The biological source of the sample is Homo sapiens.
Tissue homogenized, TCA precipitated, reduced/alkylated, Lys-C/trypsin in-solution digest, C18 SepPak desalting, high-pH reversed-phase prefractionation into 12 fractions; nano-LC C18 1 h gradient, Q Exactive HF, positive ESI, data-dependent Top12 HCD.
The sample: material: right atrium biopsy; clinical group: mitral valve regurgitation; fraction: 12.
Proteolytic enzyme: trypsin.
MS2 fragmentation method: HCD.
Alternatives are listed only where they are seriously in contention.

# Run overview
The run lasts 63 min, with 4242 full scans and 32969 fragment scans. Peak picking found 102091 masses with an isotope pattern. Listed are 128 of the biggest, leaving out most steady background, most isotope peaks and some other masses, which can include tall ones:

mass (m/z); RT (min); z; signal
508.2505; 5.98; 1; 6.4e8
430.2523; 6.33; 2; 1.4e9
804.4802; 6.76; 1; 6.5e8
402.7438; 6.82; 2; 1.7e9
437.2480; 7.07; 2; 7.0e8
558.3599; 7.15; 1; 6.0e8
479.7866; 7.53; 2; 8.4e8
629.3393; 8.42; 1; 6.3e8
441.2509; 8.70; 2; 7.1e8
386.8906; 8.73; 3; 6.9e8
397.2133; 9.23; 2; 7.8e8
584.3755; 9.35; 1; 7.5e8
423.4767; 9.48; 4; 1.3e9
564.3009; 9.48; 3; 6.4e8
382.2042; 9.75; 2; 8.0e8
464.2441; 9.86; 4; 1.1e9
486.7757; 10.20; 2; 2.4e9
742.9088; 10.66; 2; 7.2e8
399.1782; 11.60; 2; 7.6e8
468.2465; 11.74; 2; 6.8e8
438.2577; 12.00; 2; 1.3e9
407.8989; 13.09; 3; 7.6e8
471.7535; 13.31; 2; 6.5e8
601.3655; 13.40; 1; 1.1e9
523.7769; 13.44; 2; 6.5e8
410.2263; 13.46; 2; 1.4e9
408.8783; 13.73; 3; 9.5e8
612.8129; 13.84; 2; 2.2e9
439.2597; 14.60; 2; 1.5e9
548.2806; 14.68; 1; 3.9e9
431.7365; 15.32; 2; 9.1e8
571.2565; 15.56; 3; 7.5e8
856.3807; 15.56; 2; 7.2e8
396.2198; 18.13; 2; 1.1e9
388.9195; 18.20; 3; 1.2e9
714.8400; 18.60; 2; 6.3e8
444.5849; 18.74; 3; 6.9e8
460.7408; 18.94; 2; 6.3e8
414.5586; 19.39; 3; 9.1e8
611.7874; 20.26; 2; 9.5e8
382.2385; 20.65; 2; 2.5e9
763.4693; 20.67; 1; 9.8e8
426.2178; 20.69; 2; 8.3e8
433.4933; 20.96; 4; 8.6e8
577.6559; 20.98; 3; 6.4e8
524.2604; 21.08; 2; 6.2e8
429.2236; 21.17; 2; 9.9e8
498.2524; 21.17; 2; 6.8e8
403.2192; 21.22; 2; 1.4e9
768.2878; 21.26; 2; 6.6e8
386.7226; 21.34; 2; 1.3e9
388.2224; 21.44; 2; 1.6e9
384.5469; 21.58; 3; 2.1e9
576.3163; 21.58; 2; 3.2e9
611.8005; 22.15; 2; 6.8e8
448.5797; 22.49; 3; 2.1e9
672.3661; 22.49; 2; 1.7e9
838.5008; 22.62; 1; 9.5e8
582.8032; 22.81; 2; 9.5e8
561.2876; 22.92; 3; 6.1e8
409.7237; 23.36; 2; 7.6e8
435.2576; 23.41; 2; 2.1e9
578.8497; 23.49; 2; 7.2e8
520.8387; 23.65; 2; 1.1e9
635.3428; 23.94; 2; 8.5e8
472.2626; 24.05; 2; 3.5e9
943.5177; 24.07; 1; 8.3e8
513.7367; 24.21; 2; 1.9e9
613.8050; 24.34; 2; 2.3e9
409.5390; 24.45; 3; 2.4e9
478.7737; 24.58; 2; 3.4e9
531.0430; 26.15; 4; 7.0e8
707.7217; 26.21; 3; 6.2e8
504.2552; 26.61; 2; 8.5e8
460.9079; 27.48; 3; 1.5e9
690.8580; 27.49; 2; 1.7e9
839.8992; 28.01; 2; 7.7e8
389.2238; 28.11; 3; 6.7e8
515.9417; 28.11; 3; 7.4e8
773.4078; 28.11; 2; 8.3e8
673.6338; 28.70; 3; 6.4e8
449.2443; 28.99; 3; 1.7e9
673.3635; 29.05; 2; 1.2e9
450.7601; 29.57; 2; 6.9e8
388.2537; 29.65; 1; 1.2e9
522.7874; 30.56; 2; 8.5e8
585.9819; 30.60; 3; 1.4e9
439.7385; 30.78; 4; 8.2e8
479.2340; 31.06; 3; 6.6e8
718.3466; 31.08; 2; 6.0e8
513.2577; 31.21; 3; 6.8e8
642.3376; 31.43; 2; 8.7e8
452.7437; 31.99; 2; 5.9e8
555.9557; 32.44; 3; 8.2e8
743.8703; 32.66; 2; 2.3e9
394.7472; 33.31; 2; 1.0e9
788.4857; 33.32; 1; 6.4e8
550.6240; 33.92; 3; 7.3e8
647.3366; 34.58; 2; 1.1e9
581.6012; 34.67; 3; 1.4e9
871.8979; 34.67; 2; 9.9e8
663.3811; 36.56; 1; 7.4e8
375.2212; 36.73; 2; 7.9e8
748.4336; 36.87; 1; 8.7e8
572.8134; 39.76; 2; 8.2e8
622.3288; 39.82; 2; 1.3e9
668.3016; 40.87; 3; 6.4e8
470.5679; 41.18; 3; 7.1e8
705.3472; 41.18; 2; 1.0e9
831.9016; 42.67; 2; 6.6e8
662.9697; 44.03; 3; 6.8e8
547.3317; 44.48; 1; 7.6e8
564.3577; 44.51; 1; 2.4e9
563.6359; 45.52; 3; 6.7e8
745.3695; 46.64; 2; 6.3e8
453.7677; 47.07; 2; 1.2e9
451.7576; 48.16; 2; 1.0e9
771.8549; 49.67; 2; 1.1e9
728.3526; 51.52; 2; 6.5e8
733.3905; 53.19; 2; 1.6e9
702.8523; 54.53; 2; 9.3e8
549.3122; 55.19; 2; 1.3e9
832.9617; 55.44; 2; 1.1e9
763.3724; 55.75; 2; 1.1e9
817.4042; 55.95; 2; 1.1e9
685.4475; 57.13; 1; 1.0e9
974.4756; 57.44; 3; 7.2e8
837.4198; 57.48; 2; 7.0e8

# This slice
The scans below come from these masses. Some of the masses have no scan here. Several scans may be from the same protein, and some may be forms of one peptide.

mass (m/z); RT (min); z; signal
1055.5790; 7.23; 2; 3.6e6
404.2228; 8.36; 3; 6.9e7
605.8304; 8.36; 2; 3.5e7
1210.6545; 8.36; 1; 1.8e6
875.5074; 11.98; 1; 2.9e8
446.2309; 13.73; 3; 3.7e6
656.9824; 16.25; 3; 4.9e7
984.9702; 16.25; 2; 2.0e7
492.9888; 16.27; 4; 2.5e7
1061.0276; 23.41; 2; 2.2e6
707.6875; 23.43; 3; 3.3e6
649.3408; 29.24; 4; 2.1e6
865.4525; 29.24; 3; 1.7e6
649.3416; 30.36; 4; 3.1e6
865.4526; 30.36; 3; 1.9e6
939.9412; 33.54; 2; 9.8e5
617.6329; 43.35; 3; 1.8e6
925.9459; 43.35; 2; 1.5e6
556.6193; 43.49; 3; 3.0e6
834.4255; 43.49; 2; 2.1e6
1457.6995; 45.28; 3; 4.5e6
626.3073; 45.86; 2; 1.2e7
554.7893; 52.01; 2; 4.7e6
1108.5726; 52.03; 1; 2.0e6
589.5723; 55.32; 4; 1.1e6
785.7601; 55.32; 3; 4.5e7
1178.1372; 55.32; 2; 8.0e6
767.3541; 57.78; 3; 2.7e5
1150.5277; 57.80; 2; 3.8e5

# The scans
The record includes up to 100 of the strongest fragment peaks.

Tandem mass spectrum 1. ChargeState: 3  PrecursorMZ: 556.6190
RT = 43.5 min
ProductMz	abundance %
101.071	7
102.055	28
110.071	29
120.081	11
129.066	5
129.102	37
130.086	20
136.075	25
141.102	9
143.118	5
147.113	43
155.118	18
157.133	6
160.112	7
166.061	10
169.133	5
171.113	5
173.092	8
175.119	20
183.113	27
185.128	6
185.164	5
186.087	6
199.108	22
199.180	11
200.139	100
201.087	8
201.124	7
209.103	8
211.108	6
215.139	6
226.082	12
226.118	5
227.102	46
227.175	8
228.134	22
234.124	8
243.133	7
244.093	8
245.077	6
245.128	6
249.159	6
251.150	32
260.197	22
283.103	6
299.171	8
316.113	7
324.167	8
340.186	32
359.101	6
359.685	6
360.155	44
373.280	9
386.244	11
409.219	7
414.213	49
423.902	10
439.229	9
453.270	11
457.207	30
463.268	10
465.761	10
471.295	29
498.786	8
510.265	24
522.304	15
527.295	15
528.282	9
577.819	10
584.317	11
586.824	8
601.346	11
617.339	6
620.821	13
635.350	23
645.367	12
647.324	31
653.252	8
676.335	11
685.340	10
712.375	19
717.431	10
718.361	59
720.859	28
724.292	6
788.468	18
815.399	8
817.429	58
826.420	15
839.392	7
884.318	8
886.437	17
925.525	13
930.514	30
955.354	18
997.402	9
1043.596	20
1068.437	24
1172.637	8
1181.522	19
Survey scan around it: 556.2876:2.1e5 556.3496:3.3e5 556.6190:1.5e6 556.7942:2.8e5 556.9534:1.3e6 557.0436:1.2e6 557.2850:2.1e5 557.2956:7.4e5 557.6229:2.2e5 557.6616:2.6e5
Interpretation: NLAEDEAHAC[Carbamidomethyl]AILIK - 99%
Matched peaks:
- 102.055: E immonium
- 110.071: H immonium
- 129.102: y1-H2O+
- 130.086: y1-NH3+
- 147.113: y1+
- 200.139: a2+
- 211.108: b2-NH3+
- 228.134: b2+
- 260.197: y2+
- 299.171: b3+
- 316.113: internal-AED
- 373.280: y3+
- 463.268: y8++
- 498.786: y9++
- 620.821: y11++
- 676.335: y12-H2O++
- 685.340: y12++
- 717.431: y6+
- 720.859: y13++
- 788.468: y7+
- 925.525: y8+

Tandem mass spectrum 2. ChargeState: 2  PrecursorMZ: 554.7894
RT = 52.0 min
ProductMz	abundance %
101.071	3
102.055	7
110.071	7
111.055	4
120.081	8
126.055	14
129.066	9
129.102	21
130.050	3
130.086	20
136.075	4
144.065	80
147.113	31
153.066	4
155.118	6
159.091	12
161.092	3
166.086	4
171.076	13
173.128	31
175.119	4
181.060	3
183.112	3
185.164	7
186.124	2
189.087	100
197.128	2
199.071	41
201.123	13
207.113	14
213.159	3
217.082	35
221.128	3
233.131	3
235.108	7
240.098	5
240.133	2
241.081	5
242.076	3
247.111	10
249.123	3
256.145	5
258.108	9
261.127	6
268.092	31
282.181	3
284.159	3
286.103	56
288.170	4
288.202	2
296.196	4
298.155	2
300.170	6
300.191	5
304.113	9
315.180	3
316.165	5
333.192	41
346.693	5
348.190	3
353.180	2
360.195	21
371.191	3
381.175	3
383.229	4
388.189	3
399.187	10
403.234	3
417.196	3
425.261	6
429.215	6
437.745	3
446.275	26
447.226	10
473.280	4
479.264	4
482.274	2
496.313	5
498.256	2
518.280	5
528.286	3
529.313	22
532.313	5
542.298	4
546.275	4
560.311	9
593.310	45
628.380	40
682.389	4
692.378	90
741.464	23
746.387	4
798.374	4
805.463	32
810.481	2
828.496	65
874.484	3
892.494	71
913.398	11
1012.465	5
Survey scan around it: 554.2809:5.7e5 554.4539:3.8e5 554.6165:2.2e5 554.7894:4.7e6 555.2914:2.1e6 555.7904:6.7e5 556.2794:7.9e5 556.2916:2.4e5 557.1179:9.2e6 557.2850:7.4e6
Interpretation: DTSLVM[Oxidation]LWK - 99%
Matched peaks:
- 129.102: y1-H2O+
- 130.086: y1-NH3+
- 147.113: y1+
- 159.091: W immonium
- 173.128: internal-SL-CO
- 183.112: internal-SL-H2O
- 185.164: internal-LV-CO
- 189.087: a2+
- 199.071: b2-H2O+
- 201.123: internal-SL
- 213.159: internal-LV
- 217.082: b2+
- 233.131: internal-M[Oxidation]L-CO
- 247.111: internal-VM[Oxidation]
- 261.127: internal-M[Oxidation]L
- 282.181: internal-SLV-H2O
- 286.103: b3-H2O+
- 300.170: internal-LW
- 300.191: internal-SLV
- 304.113: b3+
- 315.180: y2-H2O+
- 316.165: y2-NH3+
- 333.192: y2+
- 346.693: y5++
- 360.195: internal-LVM[Oxidation]
- 399.187: b4-H2O+
- 403.234: y6++
- 417.196: b4+
- 437.745: y7-H2O++
- 446.275: y3+
- 447.226: internal-SLVM[Oxidation]
- 473.280: internal-LVM[Oxidation]L
- 498.256: b5-H2O+
- 529.313: y4-CH4SO+
- 546.275: p-NH3++
- 593.310: y4+
- 628.380: y5-CH4SO+
- 692.378: y5+
- 741.464: y6-CH4SO+
- 805.463: y6+
- 828.496: y7-CH4SO+
- 874.484: y7-H2O+
- 892.494: y7+

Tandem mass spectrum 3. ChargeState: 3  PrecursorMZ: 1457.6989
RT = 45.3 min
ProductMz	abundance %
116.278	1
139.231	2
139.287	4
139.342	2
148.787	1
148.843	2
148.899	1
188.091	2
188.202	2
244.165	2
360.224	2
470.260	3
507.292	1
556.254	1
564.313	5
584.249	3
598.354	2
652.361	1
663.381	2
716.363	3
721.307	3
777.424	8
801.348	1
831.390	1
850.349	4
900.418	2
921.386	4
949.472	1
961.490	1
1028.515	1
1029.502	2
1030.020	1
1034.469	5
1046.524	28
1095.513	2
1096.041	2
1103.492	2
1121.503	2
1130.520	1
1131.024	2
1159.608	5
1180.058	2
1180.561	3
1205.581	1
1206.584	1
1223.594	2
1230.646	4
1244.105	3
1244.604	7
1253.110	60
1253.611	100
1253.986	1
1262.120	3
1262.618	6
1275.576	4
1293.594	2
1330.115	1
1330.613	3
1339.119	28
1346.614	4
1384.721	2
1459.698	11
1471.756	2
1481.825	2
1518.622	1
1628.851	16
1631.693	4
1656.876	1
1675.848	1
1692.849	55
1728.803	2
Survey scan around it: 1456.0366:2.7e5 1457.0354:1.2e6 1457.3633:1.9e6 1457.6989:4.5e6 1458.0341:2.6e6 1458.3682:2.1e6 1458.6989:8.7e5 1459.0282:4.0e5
Interpretation: not identified

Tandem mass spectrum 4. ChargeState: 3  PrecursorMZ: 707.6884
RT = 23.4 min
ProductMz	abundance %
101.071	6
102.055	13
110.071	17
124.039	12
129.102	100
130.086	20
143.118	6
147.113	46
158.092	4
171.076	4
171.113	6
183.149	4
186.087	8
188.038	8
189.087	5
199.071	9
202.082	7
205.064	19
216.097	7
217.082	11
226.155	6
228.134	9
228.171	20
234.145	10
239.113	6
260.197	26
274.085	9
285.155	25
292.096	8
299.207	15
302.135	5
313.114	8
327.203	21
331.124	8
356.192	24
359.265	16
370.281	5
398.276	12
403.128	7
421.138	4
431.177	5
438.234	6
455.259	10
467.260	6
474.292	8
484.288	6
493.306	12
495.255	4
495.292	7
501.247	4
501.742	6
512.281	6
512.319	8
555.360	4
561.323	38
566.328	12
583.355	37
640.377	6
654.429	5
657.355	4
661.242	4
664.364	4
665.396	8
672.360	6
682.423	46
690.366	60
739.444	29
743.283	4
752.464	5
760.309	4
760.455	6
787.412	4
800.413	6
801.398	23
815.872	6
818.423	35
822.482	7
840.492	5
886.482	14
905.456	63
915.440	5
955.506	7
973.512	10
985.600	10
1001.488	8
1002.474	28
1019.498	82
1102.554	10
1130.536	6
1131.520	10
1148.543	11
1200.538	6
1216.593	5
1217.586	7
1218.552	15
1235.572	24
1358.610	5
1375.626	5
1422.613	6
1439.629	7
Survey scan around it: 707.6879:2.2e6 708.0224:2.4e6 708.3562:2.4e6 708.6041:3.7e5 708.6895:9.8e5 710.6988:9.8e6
Interpretation: VKAVNAVGM[Oxidation]SENSQESDVIK - 99%
Matched peaks:
- 101.071: Q immonium
- 102.055: E immonium
- 129.102: y1-H2O+
- 130.086: y1-NH3+
- 143.118: internal-AV-CO
- 147.113: y1+
- 158.092: internal-NA-CO
- 171.113: internal-AV
- 186.087: internal-NA
- 189.087: internal-SE-CO
- 199.071: internal-SE-H2O
- 202.082: internal-NS
- 205.064: internal-GM[Oxidation]
- 216.097: internal-SQ
- 217.082: internal-SE
- 228.134: internal-AVG
- 228.171: b2+
- 260.197: y2+
- 274.085: internal-GM[Oxidation]S-H2O
- 285.155: internal-AVN
- 292.096: internal-GM[Oxidation]S
- 299.207: b3+
- 302.135: internal-SDV
- 313.114: internal-SEN-H2O
- 331.124: internal-SEN
- 356.192: internal-AVNA
- 359.265: y3+
- 370.281: a4+
- 398.276: b4+
- 421.138: internal-GM[Oxidation]SE
- 431.177: internal-ESDV
- 474.292: y4+
- 495.292: b5-NH3+
- 501.247: y9-H2O++
- 501.742: y9-NH3++
- 512.319: b5+
- 555.360: a6+
- 561.323: y5+
- 566.328: b6-NH3+
- 583.355: b6+
- 654.429: a7+
- 665.396: b7-NH3+
- 672.360: y6-H2O+
- 682.423: b7+
- 690.366: y6+
- 739.444: b8+
- 800.413: y7-H2O+
- 801.398: y7-NH3+
- 815.872: b16-NH3++
- 818.423: y7+
- 822.482: b9-CH4SO+
- 886.482: b9+
- 905.456: y8+
- 955.506: b10-H2O+
- 973.512: b10+
- 1001.488: y9-H2O+
- 1002.474: y9-NH3+
- 1019.498: y9+
- 1102.554: b11+
- 1130.536: y10-H2O+
- 1131.520: y10-NH3+
- 1148.543: y10+
- 1216.593: b12+
- 1217.586: b12+ 13C
- 1218.552: y11-NH3+
- 1235.572: y11+
- 1375.626: y13-CH4SO+
- 1422.613: y13-NH3+
- 1439.629: y13+

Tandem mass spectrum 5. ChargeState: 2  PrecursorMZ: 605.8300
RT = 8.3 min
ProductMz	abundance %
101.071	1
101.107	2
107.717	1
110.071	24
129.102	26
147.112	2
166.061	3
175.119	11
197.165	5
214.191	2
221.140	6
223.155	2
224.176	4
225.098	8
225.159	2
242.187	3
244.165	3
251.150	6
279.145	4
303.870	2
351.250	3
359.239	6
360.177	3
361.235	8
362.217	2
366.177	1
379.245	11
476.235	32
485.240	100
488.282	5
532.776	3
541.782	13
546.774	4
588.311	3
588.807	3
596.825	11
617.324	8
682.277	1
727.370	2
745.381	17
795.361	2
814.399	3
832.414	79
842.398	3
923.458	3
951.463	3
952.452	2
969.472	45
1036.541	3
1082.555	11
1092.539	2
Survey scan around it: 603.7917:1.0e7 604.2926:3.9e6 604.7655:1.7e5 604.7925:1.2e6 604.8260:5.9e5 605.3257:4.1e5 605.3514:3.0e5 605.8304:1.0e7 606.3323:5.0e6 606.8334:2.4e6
Interpretation: KIHSQEEALR - 99%
Matched peaks:
- 101.071: Q immonium
- 101.107: a1+
- 110.071: H immonium
- 175.119: y1+
- 214.191: a2+
- 223.155: internal-IH-CO
- 224.176: b2-H2O+
- 225.098: internal-HS
- 225.159: b2-NH3+
- 242.187: b2+
- 251.150: internal-IH
- 351.250: a3+
- 359.239: y3+
- 361.235: b3-H2O+
- 362.217: b3-NH3+
- 379.245: b3+
- 476.235: y8-H2O++
- 485.240: y8++
- 488.282: y4+
- 532.776: y9-H2O++
- 541.782: y9++
- 596.825: p-H2O++
- 617.324: y5+
- 727.370: y6-H2O+
- 745.381: y6+
- 814.399: y7-H2O+
- 832.414: y7+
- 923.458: b8+
- 951.463: y8-H2O+
- 952.452: y8-NH3+
- 969.472: y8+
- 1036.541: b9+
- 1082.555: y9+

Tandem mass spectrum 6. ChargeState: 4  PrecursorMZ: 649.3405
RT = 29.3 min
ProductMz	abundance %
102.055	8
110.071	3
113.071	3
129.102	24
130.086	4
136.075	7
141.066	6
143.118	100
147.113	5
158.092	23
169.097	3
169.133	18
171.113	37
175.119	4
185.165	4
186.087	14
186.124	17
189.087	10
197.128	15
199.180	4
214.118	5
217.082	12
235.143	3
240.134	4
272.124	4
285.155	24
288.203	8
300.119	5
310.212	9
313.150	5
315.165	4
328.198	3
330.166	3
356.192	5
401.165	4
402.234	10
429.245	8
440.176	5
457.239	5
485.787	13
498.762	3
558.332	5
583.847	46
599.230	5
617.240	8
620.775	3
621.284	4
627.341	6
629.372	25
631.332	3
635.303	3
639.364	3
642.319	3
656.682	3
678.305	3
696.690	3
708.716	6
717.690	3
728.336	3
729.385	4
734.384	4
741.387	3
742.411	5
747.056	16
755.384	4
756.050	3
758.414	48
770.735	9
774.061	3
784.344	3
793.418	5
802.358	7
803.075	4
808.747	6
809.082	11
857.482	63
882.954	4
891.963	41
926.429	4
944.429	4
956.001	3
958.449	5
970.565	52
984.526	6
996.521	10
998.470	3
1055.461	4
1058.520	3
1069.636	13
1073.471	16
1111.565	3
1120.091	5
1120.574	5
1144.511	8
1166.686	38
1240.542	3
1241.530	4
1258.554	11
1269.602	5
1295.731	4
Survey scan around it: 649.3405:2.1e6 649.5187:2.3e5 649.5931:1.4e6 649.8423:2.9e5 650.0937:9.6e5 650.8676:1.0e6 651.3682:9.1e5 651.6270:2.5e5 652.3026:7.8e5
Interpretation: AVNAN[Deamidated]GVGKPSDTSEPVLVEARPGTK - 95%
Matched peaks:
- 102.055: E immonium
- 129.102: y1-H2O+
- 130.086: y1-NH3+
- 143.118: a2+
- 147.113: y1+
- 158.092: internal-NA-CO
- 169.133: internal-PV-CO
- 171.113: b2+
- 186.087: internal-NA
- 186.124: internal-GK
- 189.087: internal-TS
- 197.128: internal-PV
- 214.118: internal-VN
- 217.082: internal-DT
- 272.124: internal-N[Deamidated]GV
- 285.155: b3+
- 300.119: internal-PSD
- 310.212: internal-PVL
- 328.198: a4+
- 356.192: b4+
- 401.165: internal-PSDT
- 402.234: y4+
- 429.245: y8++
- 485.787: y9++
- 498.762: b11++
- 558.332: y5+
- 583.847: y11++
- 617.240: internal-PSDTSE
- 629.372: y6+
- 639.364: y12-H2O++
- 656.682: y19+++
- 708.716: y21+++
- 741.387: y7-NH3+
- 742.411: y14++
- 747.056: y22+++
- 758.414: y7+
- 770.735: y23+++
- 808.747: y24+++
- 809.082: y24+++ 13C
- 857.482: y8+
- 882.954: y17-H2O++
- 891.963: y17++
- 970.565: y9+
- 984.526: y19++
- 1069.636: y10+
- 1111.565: y22-NH3++
- 1166.686: y11+
- 1295.731: y12+

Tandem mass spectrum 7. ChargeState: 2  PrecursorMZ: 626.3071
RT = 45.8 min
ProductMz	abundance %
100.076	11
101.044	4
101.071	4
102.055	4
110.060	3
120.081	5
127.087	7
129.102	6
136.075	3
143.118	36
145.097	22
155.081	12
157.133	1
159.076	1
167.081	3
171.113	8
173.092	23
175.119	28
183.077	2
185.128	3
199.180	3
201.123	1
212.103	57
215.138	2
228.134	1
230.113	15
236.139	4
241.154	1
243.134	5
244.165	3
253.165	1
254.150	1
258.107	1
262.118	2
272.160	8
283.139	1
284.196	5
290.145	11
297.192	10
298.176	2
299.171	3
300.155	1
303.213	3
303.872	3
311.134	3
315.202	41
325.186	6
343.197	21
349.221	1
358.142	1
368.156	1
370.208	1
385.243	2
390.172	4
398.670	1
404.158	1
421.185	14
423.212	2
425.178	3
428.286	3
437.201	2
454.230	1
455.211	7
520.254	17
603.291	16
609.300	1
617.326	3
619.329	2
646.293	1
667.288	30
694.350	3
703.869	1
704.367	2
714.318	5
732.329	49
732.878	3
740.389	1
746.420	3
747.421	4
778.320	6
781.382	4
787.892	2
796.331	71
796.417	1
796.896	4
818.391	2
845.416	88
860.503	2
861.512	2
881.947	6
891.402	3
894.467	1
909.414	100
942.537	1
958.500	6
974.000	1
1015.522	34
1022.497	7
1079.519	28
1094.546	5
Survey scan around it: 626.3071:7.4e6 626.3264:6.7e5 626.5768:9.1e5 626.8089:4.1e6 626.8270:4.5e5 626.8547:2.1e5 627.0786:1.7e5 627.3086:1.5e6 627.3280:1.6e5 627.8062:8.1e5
Interpretation: ATGIIEM[Oxidation]VMDR - 99%
Matched peaks:
- 102.055: E immonium
- 143.118: internal-GI-CO
- 145.097: a2+
- 155.081: b2-H2O+
- 159.076: internal-TG
- 171.113: internal-GI
- 173.092: b2+
- 175.119: y1+
- 212.103: b3-H2O+
- 215.138: internal-IE-CO
- 230.113: b3+
- 243.134: internal-IE
- 254.150: internal-TGI-H2O
- 272.160: internal-TGI
- 284.196: internal-GII
- 290.145: y2+
- 315.202: a4+
- 325.186: b4-H2O+
- 343.197: b4+
- 385.243: internal-TGII
- 398.670: y6++
- 404.158: y3-NH3+
- 421.185: y3+
- 423.212: y7-CH4SO++
- 455.211: y7++
- 520.254: y4+
- 603.291: y5-CH4SO+
- 667.288: y5+
- 732.329: y6-CH4SO+
- 778.320: y6-H2O+
- 796.331: y6+
- 845.416: y7-CH4SO+
- 891.402: y7-H2O+
- 909.414: y7+
- 958.500: y8-CH4SO+
- 1015.522: y9-CH4SO+
- 1022.497: y8+
- 1079.519: y9+

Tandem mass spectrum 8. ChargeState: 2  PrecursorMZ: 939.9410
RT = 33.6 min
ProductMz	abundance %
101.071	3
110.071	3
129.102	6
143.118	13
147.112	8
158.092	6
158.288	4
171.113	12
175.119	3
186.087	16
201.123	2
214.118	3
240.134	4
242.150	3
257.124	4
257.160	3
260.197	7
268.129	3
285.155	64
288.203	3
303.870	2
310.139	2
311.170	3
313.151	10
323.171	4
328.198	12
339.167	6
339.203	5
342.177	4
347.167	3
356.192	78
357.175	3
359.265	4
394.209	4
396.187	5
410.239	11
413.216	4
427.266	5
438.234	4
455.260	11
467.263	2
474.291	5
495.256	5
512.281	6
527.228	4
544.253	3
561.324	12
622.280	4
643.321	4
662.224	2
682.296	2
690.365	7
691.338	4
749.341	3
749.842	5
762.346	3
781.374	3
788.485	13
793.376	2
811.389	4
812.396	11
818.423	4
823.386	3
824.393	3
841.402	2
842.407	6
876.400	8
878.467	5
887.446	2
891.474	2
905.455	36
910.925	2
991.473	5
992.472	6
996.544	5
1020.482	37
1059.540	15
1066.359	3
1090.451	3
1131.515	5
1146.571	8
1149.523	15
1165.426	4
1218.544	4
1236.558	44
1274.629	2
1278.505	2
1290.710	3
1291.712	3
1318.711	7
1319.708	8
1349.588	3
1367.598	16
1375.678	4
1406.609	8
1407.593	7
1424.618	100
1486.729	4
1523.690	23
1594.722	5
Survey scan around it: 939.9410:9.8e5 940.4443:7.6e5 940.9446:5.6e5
Against scan 4, the neutral mass is about 242.18 Da lighter. Shared peaks include that scan's y1+, y2+, y3+, y4+, y5+, y6+, y7+ and y8+.
Interpretation: AVNAVGMSEN[Deamidated]SQESDVIK - 99%
Matched peaks:
- 101.071: Q immonium
- 129.102: y1-H2O+
- 143.118: a2+
- 147.112: y1+
- 158.092: internal-NA-CO
- 171.113: b2+
- 186.087: internal-NA
- 214.118: internal-VN
- 257.160: a3+
- 260.197: y2+
- 268.129: b3-NH3+
- 285.155: b3+
- 328.198: a4+
- 339.167: b4-NH3+
- 342.177: internal-NAVG
- 356.192: b4+
- 359.265: y3+
- 427.266: a5+
- 438.234: b5-NH3+
- 455.260: b5+
- 474.291: y4+
- 495.256: b6-NH3+
- 512.281: b6+
- 561.324: y5+
- 643.321: b7+
- 690.365: y6+
- 762.346: y14++
- 818.423: y7+
- 887.446: y8-H2O+
- 905.455: y8+
- 1020.482: y9+
- 1131.515: y10-H2O+
- 1149.523: y10+
- 1218.544: y11-H2O+
- 1236.558: y11+
- 1349.588: y12-H2O+
- 1367.598: y12+
- 1406.609: y13-H2O+
- 1407.593: y13-NH3+
- 1424.618: y13+
- 1523.690: y14+
- 1594.722: y15+

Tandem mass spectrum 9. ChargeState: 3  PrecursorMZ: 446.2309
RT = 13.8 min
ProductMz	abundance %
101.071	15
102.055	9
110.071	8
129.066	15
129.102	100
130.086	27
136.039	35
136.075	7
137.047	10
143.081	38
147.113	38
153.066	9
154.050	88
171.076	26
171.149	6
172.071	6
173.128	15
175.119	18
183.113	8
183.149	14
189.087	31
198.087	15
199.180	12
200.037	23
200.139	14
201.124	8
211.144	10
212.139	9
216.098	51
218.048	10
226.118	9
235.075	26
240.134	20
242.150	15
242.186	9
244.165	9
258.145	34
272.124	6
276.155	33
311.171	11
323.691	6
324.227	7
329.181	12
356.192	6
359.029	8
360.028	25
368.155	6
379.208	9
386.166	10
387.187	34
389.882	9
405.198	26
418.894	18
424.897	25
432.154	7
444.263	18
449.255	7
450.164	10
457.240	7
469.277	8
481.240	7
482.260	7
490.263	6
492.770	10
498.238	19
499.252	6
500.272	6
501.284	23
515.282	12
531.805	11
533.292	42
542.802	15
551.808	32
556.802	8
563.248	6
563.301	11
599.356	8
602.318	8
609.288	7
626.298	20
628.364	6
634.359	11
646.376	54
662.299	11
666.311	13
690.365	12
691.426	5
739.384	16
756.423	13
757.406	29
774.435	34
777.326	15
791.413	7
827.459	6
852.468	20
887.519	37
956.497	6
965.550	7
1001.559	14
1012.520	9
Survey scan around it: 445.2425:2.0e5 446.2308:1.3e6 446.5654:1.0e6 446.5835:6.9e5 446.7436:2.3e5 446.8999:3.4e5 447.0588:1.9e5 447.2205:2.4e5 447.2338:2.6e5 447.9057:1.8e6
Interpretation: SM[Oxidation]TNLQIKEEK - 99%
Matched peaks:
- 101.071: Q immonium
- 102.055: E immonium
- 129.102: y1-H2O+
- 130.086: y1-NH3+
- 147.113: y1+
- 171.076: b2-CH4SO+
- 235.075: b2+
- 258.145: y2-H2O+
- 272.124: b3-CH4SO+
- 276.155: y2+
- 311.171: internal-TNL-H2O
- 323.691: y5++
- 329.181: internal-TNL
- 356.192: internal-NLQ
- 379.208: y6-NH3++
- 386.166: b4-CH4SO+
- 387.187: y3-H2O+
- 405.198: y3+
- 424.897: p-CH4SO+++
- 432.154: b4-H2O+
- 444.263: y7++
- 450.164: b4+
- 457.240: internal-TNLQ
- 469.277: internal-NLQI
- 492.770: y8-NH3++
- 499.252: b5-CH4SO+
- 500.272: internal-IKEE
- 501.284: y8++
- 515.282: y4-H2O+
- 533.292: y4+
- 542.802: y9-H2O++
- 551.808: y9++
- 563.248: b5+
- 628.364: y5-H2O+
- 646.376: y5+
- 756.423: y6-H2O+
- 757.406: y6-NH3+
- 774.435: y6+
- 887.519: y7+
- 1001.559: y8+

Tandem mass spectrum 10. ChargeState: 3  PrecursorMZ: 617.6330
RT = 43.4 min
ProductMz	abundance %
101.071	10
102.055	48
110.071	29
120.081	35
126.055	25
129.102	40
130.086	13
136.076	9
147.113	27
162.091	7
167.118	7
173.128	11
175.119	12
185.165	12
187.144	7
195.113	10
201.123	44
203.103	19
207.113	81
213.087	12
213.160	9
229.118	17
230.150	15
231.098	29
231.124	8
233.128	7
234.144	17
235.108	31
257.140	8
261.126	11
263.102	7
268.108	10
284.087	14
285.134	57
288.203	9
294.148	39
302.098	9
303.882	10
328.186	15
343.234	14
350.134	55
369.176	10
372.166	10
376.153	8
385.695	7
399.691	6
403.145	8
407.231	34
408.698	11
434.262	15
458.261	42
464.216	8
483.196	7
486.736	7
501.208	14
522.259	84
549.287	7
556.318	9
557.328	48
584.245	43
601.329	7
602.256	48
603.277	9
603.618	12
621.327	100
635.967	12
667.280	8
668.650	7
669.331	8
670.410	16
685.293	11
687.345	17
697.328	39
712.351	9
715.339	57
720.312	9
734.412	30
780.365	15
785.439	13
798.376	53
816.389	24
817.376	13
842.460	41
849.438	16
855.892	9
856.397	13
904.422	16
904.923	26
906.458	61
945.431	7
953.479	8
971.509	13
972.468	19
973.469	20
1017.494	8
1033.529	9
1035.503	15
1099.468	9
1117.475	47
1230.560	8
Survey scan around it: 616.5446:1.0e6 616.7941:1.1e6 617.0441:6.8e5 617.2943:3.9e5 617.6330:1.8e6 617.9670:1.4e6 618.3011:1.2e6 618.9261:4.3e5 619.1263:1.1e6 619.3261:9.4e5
Interpretation: FHSETLTEGDLVDLM[Oxidation]K - 99%
Matched peaks:
- 102.055: E immonium
- 110.071: H immonium
- 120.081: F immonium
- 129.102: y1-H2O+
- 130.086: y1-NH3+
- 147.113: y1+
- 185.165: internal-LV-CO
- 201.123: internal-DL-CO
- 203.103: internal-ET-CO
- 213.087: internal-ET-H2O
- 213.160: internal-LV
- 229.118: internal-DL
- 230.150: y2-CH4SO+
- 231.098: internal-ET
- 257.140: a2+
- 261.126: internal-LM[Oxidation]
- 284.087: internal-EGD-H2O
- 285.134: b2+
- 294.148: y2+
- 302.098: internal-EGD
- 328.186: internal-DLV
- 343.234: y3-CH4SO+
- 372.166: b3+
- 376.153: internal-DLM[Oxidation]
- 399.691: b7-H2O++
- 403.145: internal-TEGD
- 407.231: y3+
- 408.698: b7++
- 458.261: y4-CH4SO+
- 464.216: b8-H2O++
- 483.196: b4-H2O+
- 501.208: b4+
- 522.259: y4+
- 557.328: y5-CH4SO+
- 584.245: b5-H2O+
- 602.256: b5+
- 621.327: y5+
- 670.410: y6-CH4SO+
- 687.345: a6+
- 697.328: b6-H2O+
- 715.339: b6+
- 734.412: y6+
- 785.439: y7-CH4SO+
- 798.376: b7-H2O+
- 816.389: b7+
- 842.460: y8-CH4SO+
- 849.438: y7+
- 906.458: y8+
- 945.431: b8+
- 971.509: y9-CH4SO+
- 1017.494: y9-H2O+
- 1035.503: y9+
- 1099.468: b10-H2O+
- 1117.475: b10+
- 1230.560: b11+

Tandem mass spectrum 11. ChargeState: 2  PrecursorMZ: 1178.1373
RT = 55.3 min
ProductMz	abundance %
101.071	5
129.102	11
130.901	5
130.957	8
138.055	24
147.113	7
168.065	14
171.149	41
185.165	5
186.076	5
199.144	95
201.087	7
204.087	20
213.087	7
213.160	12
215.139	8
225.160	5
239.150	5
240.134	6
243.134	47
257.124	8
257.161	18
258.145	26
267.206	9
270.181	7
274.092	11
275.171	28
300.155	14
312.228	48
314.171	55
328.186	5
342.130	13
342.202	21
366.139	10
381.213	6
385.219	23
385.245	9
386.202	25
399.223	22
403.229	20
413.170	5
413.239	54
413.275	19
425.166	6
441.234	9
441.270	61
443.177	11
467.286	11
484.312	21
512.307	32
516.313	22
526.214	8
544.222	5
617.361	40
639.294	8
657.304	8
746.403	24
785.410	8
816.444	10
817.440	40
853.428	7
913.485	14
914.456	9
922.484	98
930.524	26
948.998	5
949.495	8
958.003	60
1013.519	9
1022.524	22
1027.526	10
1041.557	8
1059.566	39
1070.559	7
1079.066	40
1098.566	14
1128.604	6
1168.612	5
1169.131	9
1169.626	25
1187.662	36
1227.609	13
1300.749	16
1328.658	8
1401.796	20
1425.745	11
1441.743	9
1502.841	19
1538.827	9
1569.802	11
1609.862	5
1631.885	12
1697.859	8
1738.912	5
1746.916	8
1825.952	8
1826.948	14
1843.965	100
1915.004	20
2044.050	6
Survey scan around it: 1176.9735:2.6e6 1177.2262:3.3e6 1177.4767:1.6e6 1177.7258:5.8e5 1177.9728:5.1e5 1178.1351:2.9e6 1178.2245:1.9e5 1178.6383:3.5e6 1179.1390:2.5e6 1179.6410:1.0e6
Interpretation: VVLEAPDETTLKELAETLQQK - 99%
Matched peaks:
- 101.071: Q immonium
- 129.102: y1-H2O+
- 147.113: y1+
- 171.149: a2+
- 185.165: internal-VL-CO
- 199.144: b2+
- 201.087: internal-EA
- 213.087: internal-PD
- 213.160: internal-VL
- 215.139: internal-TL
- 243.134: internal-LE
- 257.124: internal-QQ
- 257.161: y2-H2O+
- 258.145: y2-NH3+
- 275.171: y2+
- 312.228: b3+
- 314.171: internal-LEA
- 342.130: internal-PDE
- 342.202: internal-VLE
- 385.219: y3-H2O+
- 386.202: y3-NH3+
- 403.229: y3+
- 413.239: internal-VLEA
- 413.275: a4+
- 441.270: b4+
- 443.177: internal-PDET
- 484.312: a5+
- 512.307: b5+
- 516.313: y4+
- 544.222: internal-PDETT
- 617.361: y5+
- 657.304: internal-PDETTL
- 746.403: y6+
- 816.444: y14++
- 817.440: y7+
- 853.428: b8+
- 922.484: y16++
- 930.524: y8+
- 948.998: y17-H2O++
- 949.495: y17-NH3++
- 958.003: y17++
- 1013.519: y18-H2O++
- 1022.524: y18++
- 1041.557: y9-H2O+
- 1059.566: y9+
- 1070.559: y19-NH3++
- 1079.066: y19++
- 1128.604: y20++
- 1168.612: b11+
- 1169.131: p-H2O++
- 1169.626: p-NH3++
- 1187.662: y10+
- 1300.749: y11+
- 1401.796: y12+
- 1425.745: b13+
- 1502.841: y13+
- 1538.827: b14+
- 1609.862: b15+
- 1631.885: y14+
- 1738.912: b16+
- 1746.916: y15+
- 1825.952: y16-H2O+
- 1826.948: y16-NH3+
- 1843.965: y16+
- 1915.004: y17+
- 2044.050: y18+

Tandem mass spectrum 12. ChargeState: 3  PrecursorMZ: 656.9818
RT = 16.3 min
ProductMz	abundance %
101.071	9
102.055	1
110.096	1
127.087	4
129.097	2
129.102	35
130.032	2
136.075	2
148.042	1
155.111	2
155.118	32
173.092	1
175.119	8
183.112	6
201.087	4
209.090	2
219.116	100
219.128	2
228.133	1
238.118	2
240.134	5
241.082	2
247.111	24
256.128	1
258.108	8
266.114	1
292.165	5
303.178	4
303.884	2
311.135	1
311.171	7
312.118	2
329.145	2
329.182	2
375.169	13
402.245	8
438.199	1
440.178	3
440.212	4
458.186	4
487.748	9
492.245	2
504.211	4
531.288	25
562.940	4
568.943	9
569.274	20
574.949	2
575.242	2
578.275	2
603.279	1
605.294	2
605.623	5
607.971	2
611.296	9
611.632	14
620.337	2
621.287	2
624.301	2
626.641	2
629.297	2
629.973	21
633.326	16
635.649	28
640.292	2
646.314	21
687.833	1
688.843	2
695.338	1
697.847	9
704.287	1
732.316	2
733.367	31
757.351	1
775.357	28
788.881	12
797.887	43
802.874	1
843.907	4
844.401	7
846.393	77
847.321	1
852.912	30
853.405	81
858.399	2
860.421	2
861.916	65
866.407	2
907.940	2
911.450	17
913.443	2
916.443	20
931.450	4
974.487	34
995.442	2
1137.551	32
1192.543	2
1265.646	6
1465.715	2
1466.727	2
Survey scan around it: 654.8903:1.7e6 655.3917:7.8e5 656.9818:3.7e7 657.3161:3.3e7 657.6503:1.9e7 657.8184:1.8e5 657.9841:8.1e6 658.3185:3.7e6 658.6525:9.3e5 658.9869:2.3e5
Interpretation: M[Oxidation]VQEAEKYKAEDEVQR - 99%
Matched peaks:
- 101.071: Q immonium
- 102.055: E immonium
- 136.075: Y immonium
- 173.092: internal-EA-CO
- 175.119: y1+
- 183.112: b2-CH4SO+
- 201.087: internal-EA
- 219.116: a2+
- 228.133: internal-VQ
- 247.111: b2+
- 258.108: internal-QE
- 292.165: internal-KY
- 303.178: y2+
- 311.135: internal-QEA-H2O
- 311.171: b3-CH4SO+
- 329.145: internal-QEA
- 329.182: internal-AEK
- 375.169: b3+
- 402.245: y3+
- 440.212: b4-CH4SO+
- 458.186: internal-QEAE
- 487.748: y8++
- 492.245: internal-AEKY
- 504.211: b4+
- 531.288: y4+
- 569.274: y9++
- 574.949: y14+++
- 575.242: b5+
- 607.971: y15+++
- 633.326: y10++
- 635.649: p-CH4SO+++
- 640.292: b6-CH4SO+
- 646.314: y5+
- 688.843: y11-H2O++
- 697.847: y11++
- 704.287: b6+
- 733.367: y12++
- 757.351: y6-H2O+
- 775.357: y6+
- 788.881: y13-H2O++
- 797.887: y13++
- 846.393: y7+
- 852.912: y14-H2O++
- 853.405: y14-NH3++
- 861.916: y14++
- 911.450: y15++
- 931.450: b8-CH4SO+
- 974.487: y8+
- 995.442: b8+
- 1137.551: y9+
- 1265.646: y10+
- 1465.715: y12+
- 1466.727: y12+ 13C

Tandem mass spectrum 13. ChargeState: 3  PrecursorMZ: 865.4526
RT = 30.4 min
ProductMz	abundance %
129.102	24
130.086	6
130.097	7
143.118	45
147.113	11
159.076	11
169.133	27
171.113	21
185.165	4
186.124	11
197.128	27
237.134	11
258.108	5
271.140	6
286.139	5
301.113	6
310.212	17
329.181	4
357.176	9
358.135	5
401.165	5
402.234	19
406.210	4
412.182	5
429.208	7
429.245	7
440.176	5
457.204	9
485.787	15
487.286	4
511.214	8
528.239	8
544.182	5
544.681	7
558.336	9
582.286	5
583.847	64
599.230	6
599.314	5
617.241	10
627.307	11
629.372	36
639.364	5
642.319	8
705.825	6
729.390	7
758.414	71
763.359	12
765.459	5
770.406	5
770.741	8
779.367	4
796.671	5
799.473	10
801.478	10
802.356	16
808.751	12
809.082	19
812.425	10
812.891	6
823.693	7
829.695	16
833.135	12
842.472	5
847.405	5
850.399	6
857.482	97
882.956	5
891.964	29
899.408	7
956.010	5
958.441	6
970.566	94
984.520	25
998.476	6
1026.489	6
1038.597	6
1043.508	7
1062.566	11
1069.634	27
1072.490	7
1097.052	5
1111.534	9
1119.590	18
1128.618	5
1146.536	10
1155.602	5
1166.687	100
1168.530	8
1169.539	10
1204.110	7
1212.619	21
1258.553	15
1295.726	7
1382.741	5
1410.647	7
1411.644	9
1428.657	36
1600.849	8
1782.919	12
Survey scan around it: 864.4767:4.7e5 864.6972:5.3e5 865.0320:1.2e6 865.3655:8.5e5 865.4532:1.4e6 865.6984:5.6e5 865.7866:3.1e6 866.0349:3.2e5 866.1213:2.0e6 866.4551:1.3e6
Same neutral mass as scan 6, in a different charge state. A modification may sit on another residue here, which would move the fragments between the two sites. The peaks in common include scan 6's y9++, y10+, y11+, y11++, y12+, y17++, y19++ and y24+++.
Interpretation: AVN[Deamidated]ANGVGKPSDTSEPVLVEARPGTK - 98%
Matched peaks:
- 129.102: y1-H2O+
- 130.086: y1-NH3+
- 143.118: a2+
- 147.113: y1+
- 159.076: internal-GT
- 169.133: internal-PV-CO
- 171.113: b2+
- 186.124: internal-GK
- 197.128: internal-PV
- 271.140: internal-NGV
- 286.139: b3+
- 301.113: internal-N[Deamidated]AN
- 310.212: internal-PVL
- 329.181: a4+
- 357.176: b4+
- 358.135: internal-N[Deamidated]ANG
- 401.165: internal-PSDT
- 402.234: y4+
- 429.245: y8++
- 485.787: y9++
- 511.214: b6-NH3+
- 528.239: b6+
- 558.336: y5+
- 583.847: y11++
- 599.314: a7+
- 617.241: internal-PSDTSE
- 627.307: b7+
- 629.372: y6+
- 639.364: y12-H2O++
- 705.825: b15-H2O++
- 758.414: y7+
- 763.359: b16++
- 770.406: y23+++
- 770.741: y23+++ 13C
- 808.751: y24+++
- 809.082: y24+++ 13C
- 812.425: b9+
- 812.891: b17++
- 857.482: y8+
- 882.956: y17-H2O++
- 891.964: y17++
- 956.010: y18++
- 970.566: y9+
- 984.520: y19++
- 1062.566: y21++
- 1069.634: y10+
- 1097.052: b22++
- 1111.534: b12+
- 1119.590: y22++
- 1166.687: y11+
- 1204.110: y24-NH3++
- 1212.619: y24++
- 1295.726: y12+
- 1410.647: b15-H2O+
- 1411.644: b15-H2O+ 13C
- 1428.657: b15+
- 1782.919: y17+

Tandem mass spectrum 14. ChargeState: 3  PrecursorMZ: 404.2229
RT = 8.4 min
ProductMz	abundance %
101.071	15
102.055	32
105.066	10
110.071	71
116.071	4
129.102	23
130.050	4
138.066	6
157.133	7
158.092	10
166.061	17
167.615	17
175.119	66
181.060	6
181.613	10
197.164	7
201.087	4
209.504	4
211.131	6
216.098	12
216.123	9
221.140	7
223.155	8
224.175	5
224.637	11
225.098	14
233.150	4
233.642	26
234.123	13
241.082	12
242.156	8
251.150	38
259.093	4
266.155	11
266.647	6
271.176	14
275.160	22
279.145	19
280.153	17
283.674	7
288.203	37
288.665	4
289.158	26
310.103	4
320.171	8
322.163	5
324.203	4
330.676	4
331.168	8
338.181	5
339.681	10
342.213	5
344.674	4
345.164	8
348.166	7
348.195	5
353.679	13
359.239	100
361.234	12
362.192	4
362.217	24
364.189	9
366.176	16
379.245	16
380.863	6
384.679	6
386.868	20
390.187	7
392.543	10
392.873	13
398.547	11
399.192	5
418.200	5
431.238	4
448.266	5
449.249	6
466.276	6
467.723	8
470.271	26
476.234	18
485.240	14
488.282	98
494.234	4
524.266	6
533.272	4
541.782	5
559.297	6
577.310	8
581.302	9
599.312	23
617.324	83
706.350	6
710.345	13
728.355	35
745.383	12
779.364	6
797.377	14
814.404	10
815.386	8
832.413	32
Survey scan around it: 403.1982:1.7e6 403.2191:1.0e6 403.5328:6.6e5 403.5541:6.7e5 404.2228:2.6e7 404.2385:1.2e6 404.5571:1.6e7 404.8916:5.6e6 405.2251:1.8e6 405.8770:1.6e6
The same neutral mass as scan 5, in a different charge state and at about the same time. Recurring here: scan 5's y1+, y3+, y4+, y5+, y6+, y7+, y8++ and y9++.
Interpretation: KIHSQEEALR - 99%
Matched peaks:
- 101.071: Q immonium
- 102.055: E immonium
- 110.071: H immonium
- 158.092: y1-NH3+
- 175.119: y1+
- 181.613: b3-NH3++
- 201.087: internal-EA
- 216.098: internal-SQ
- 223.155: internal-IH-CO
- 224.175: b2-H2O+
- 224.637: b4-H2O++
- 225.098: internal-HS
- 233.642: b4++
- 241.082: internal-EE-H2O
- 251.150: internal-IH
- 259.093: internal-EE
- 271.176: y2-NH3+
- 288.203: y2+
- 288.665: b5-H2O++
- 289.158: b5-NH3++
- 320.171: internal-IHS-H2O
- 338.181: internal-IHS
- 342.213: y3-NH3+
- 353.679: b6-NH3++
- 359.239: y3+
- 361.234: b3-H2O+
- 362.192: b6++
- 362.217: b3-NH3+
- 364.189: y6-H2O++
- 379.245: b3+
- 398.547: p-NH3+++
- 418.200: b7-NH3++
- 448.266: b4-H2O+
- 449.249: b4-NH3+
- 466.276: b4+
- 470.271: y4-H2O+
- 476.234: y8-H2O++
- 485.240: y8++
- 488.282: y4+
- 533.272: y9-NH3++
- 541.782: y9++
- 577.310: b5-NH3+
- 599.312: y5-H2O+
- 617.324: y5+
- 706.350: b6-NH3+
- 728.355: y6-NH3+
- 745.383: y6+
- 814.404: y7-H2O+
- 815.386: y7-NH3+
- 832.413: y7+

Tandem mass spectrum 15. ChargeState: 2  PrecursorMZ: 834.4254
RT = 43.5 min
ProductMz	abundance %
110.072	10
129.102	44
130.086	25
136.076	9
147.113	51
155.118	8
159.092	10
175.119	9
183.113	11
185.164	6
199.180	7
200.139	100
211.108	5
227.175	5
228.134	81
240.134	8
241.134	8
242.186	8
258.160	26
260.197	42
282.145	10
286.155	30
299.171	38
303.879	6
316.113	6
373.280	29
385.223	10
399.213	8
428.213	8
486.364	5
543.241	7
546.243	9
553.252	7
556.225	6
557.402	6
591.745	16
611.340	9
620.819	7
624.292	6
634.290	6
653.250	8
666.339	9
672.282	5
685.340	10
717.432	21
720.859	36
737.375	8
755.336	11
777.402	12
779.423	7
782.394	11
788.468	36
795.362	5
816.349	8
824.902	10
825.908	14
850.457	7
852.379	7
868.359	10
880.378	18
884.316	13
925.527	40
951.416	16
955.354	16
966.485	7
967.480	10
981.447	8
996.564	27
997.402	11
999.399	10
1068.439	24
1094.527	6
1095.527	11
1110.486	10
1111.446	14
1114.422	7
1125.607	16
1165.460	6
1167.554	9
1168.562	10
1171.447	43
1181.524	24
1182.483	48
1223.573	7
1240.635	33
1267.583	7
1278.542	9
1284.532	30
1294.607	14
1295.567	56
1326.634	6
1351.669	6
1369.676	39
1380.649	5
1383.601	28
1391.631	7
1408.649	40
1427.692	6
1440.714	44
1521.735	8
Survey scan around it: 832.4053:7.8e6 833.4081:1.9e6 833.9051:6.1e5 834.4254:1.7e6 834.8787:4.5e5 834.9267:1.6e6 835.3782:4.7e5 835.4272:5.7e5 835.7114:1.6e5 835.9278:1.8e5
The same neutral mass as scan 1, in a different charge state and at about the same time. The peaks in common include that scan's y2+, y3+, y6+, y7+, y8+, y11++, y12++ and y13++.
Interpretation: NLAEDEAHAC[Carbamidomethyl]AILIK - 99%
Matched peaks:
- 110.072: H immonium
- 129.102: y1-H2O+
- 130.086: y1-NH3+
- 147.113: y1+
- 199.180: internal-IL-CO
- 200.139: a2+
- 211.108: b2-NH3+
- 227.175: internal-IL
- 228.134: b2+
- 242.186: y2-H2O+
- 260.197: y2+
- 282.145: b3-NH3+
- 299.171: b3+
- 316.113: internal-AED
- 373.280: y3+
- 428.213: b4+
- 486.364: y4+
- 543.241: b5+
- 556.225: b10++
- 557.402: y5+
- 591.745: b11++
- 620.819: y11++
- 672.282: b6+
- 685.340: y12++
- 717.432: y6+
- 720.859: y13++
- 777.402: y14++
- 788.468: y7+
- 825.908: p-NH3++
- 852.379: a8+
- 880.378: b8+
- 925.527: y8+
- 951.416: b9+
- 996.564: y9+
- 1111.446: b10+
- 1125.607: y10+
- 1165.460: b11-NH3+
- 1182.483: b11+
- 1240.635: y11+
- 1278.542: b12-NH3+
- 1295.567: b12+
- 1351.669: y12-H2O+
- 1369.676: y12+
- 1380.649: a13+
- 1391.631: b13-NH3+
- 1408.649: b13+
- 1440.714: y13+
- 1521.735: b14+

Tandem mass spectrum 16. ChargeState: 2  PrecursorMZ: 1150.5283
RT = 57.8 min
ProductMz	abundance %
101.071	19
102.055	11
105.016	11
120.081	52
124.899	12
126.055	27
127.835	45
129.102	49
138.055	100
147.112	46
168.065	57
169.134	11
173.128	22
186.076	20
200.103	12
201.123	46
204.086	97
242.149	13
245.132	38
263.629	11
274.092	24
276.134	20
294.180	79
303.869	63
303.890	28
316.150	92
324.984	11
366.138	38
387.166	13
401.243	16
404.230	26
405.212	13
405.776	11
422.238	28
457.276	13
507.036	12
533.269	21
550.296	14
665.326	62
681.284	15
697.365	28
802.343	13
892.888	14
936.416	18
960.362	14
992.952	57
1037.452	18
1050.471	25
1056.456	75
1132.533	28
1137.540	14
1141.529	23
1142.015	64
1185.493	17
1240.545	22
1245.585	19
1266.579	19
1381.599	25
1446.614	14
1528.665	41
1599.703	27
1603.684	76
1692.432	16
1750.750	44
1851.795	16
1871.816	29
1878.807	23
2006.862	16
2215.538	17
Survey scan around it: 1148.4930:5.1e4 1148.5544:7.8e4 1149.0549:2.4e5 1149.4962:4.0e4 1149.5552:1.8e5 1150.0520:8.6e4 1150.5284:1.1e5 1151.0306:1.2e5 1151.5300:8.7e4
Interpretation: SLDLSGQAFDEAFAEFQQFK plus a sodium ion in place of a proton (+21.982 Da), site not determined - 90%
Matched peaks:
- 101.071: Q immonium
- 102.055: E immonium
- 120.081: F immonium
- 129.102: y1-H2O+
- 147.112: y1+
- 173.128: a2+
- 200.103: internal-QA
- 201.123: b2+
- 276.134: internal-FQ
- 294.180: y2+
- 316.150: b3+
- 404.230: y3-H2O+
- 405.212: y3-NH3+
- 422.238: y3+
- 533.269: y4-NH3+
- 550.296: y4+
- 697.365: y5+
- 892.888: y15++
- 936.416: y16++
- 992.952: y17++
- 1050.471: y18++
- 1137.540: y9+
- 1141.529: p-H2O++
- 1142.015: p-NH3++
- 1266.579: y10+
- 1381.599: y11+
- 1528.665: y12+
- 1599.703: y13+
- 1603.684: b15+
- 1750.750: b16+
- 1871.816: y16+
- 1878.807: b17+
- 2006.862: b18+

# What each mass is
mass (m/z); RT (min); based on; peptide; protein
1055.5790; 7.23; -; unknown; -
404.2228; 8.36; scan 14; KIHSQEEALR; PDXK
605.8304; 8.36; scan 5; KIHSQEEALR; PDXK
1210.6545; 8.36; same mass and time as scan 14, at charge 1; KIHSQEEALR; PDXK
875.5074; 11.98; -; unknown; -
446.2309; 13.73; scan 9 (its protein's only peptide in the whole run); SM[Oxidation]TNLQIKEEK; DDX19A (rests on one peptide)
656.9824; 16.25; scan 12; M[Oxidation]VQEAEKYKAEDEVQR; HSPA1A
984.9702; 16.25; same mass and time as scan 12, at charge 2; M[Oxidation]VQEAEKYKAEDEVQR; HSPA1A
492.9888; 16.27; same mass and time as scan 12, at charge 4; M[Oxidation]VQEAEKYKAEDEVQR; HSPA1A
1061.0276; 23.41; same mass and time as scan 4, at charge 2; VKAVNAVGM[Oxidation]SENSQESDVIK; MYOM2
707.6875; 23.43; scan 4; VKAVNAVGM[Oxidation]SENSQESDVIK; MYOM2
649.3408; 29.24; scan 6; AVNAN[Deamidated]GVGKPSDTSEPVLVEARPGTK; MYOM2
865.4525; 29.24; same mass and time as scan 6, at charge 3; AVNAN[Deamidated]GVGKPSDTSEPVLVEARPGTK; MYOM2
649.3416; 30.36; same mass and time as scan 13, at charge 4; AVN[Deamidated]ANGVGKPSDTSEPVLVEARPGTK; MYOM2
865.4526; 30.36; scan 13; AVN[Deamidated]ANGVGKPSDTSEPVLVEARPGTK; MYOM2
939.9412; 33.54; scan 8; AVNAVGMSEN[Deamidated]SQESDVIK; MYOM2
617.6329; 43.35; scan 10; FHSETLTEGDLVDLM[Oxidation]K; CBR3
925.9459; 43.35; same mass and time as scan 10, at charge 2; FHSETLTEGDLVDLM[Oxidation]K; CBR3
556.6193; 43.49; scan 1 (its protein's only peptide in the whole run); NLAEDEAHAC[Carbamidomethyl]AILIK; LLGL1 (rests on one peptide)
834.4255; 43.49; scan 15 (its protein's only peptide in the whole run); NLAEDEAHAC[Carbamidomethyl]AILIK; LLGL1 (rests on one peptide)
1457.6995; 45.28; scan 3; unknown; -
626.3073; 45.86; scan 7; ATGIIEM[Oxidation]VMDR; MYOM2
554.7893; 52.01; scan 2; DTSLVM[Oxidation]LWK; MYOM2
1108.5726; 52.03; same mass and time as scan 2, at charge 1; DTSLVM[Oxidation]LWK; MYOM2
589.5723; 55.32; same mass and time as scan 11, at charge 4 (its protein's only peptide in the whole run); VVLEAPDETTLKELAETLQQK; PTRHD1 (rests on one peptide)
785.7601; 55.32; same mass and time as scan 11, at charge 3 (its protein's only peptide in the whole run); VVLEAPDETTLKELAETLQQK; PTRHD1 (rests on one peptide)
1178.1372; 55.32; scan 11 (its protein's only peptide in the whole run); VVLEAPDETTLKELAETLQQK; PTRHD1 (rests on one peptide)
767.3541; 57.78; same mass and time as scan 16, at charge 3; SLDLSGQAFDEAFAEFQQFK with a sodium ion in place of a proton (+21.982 Da); the site is not settled; MYOM2
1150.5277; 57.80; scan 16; SLDLSGQAFDEAFAEFQQFK, carrying a sodium ion in place of a proton (+21.982 Da) at an undetermined site; MYOM2

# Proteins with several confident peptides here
- Scans 2, 4, 6, 7, 8, 13 and 16: 6 peptides of Myomesin-2 (MYOM2, P54296). These scans cover residues 684-703, 826-834, 889-914, 1069-1079 and 1315-1334 of its 1465 residues.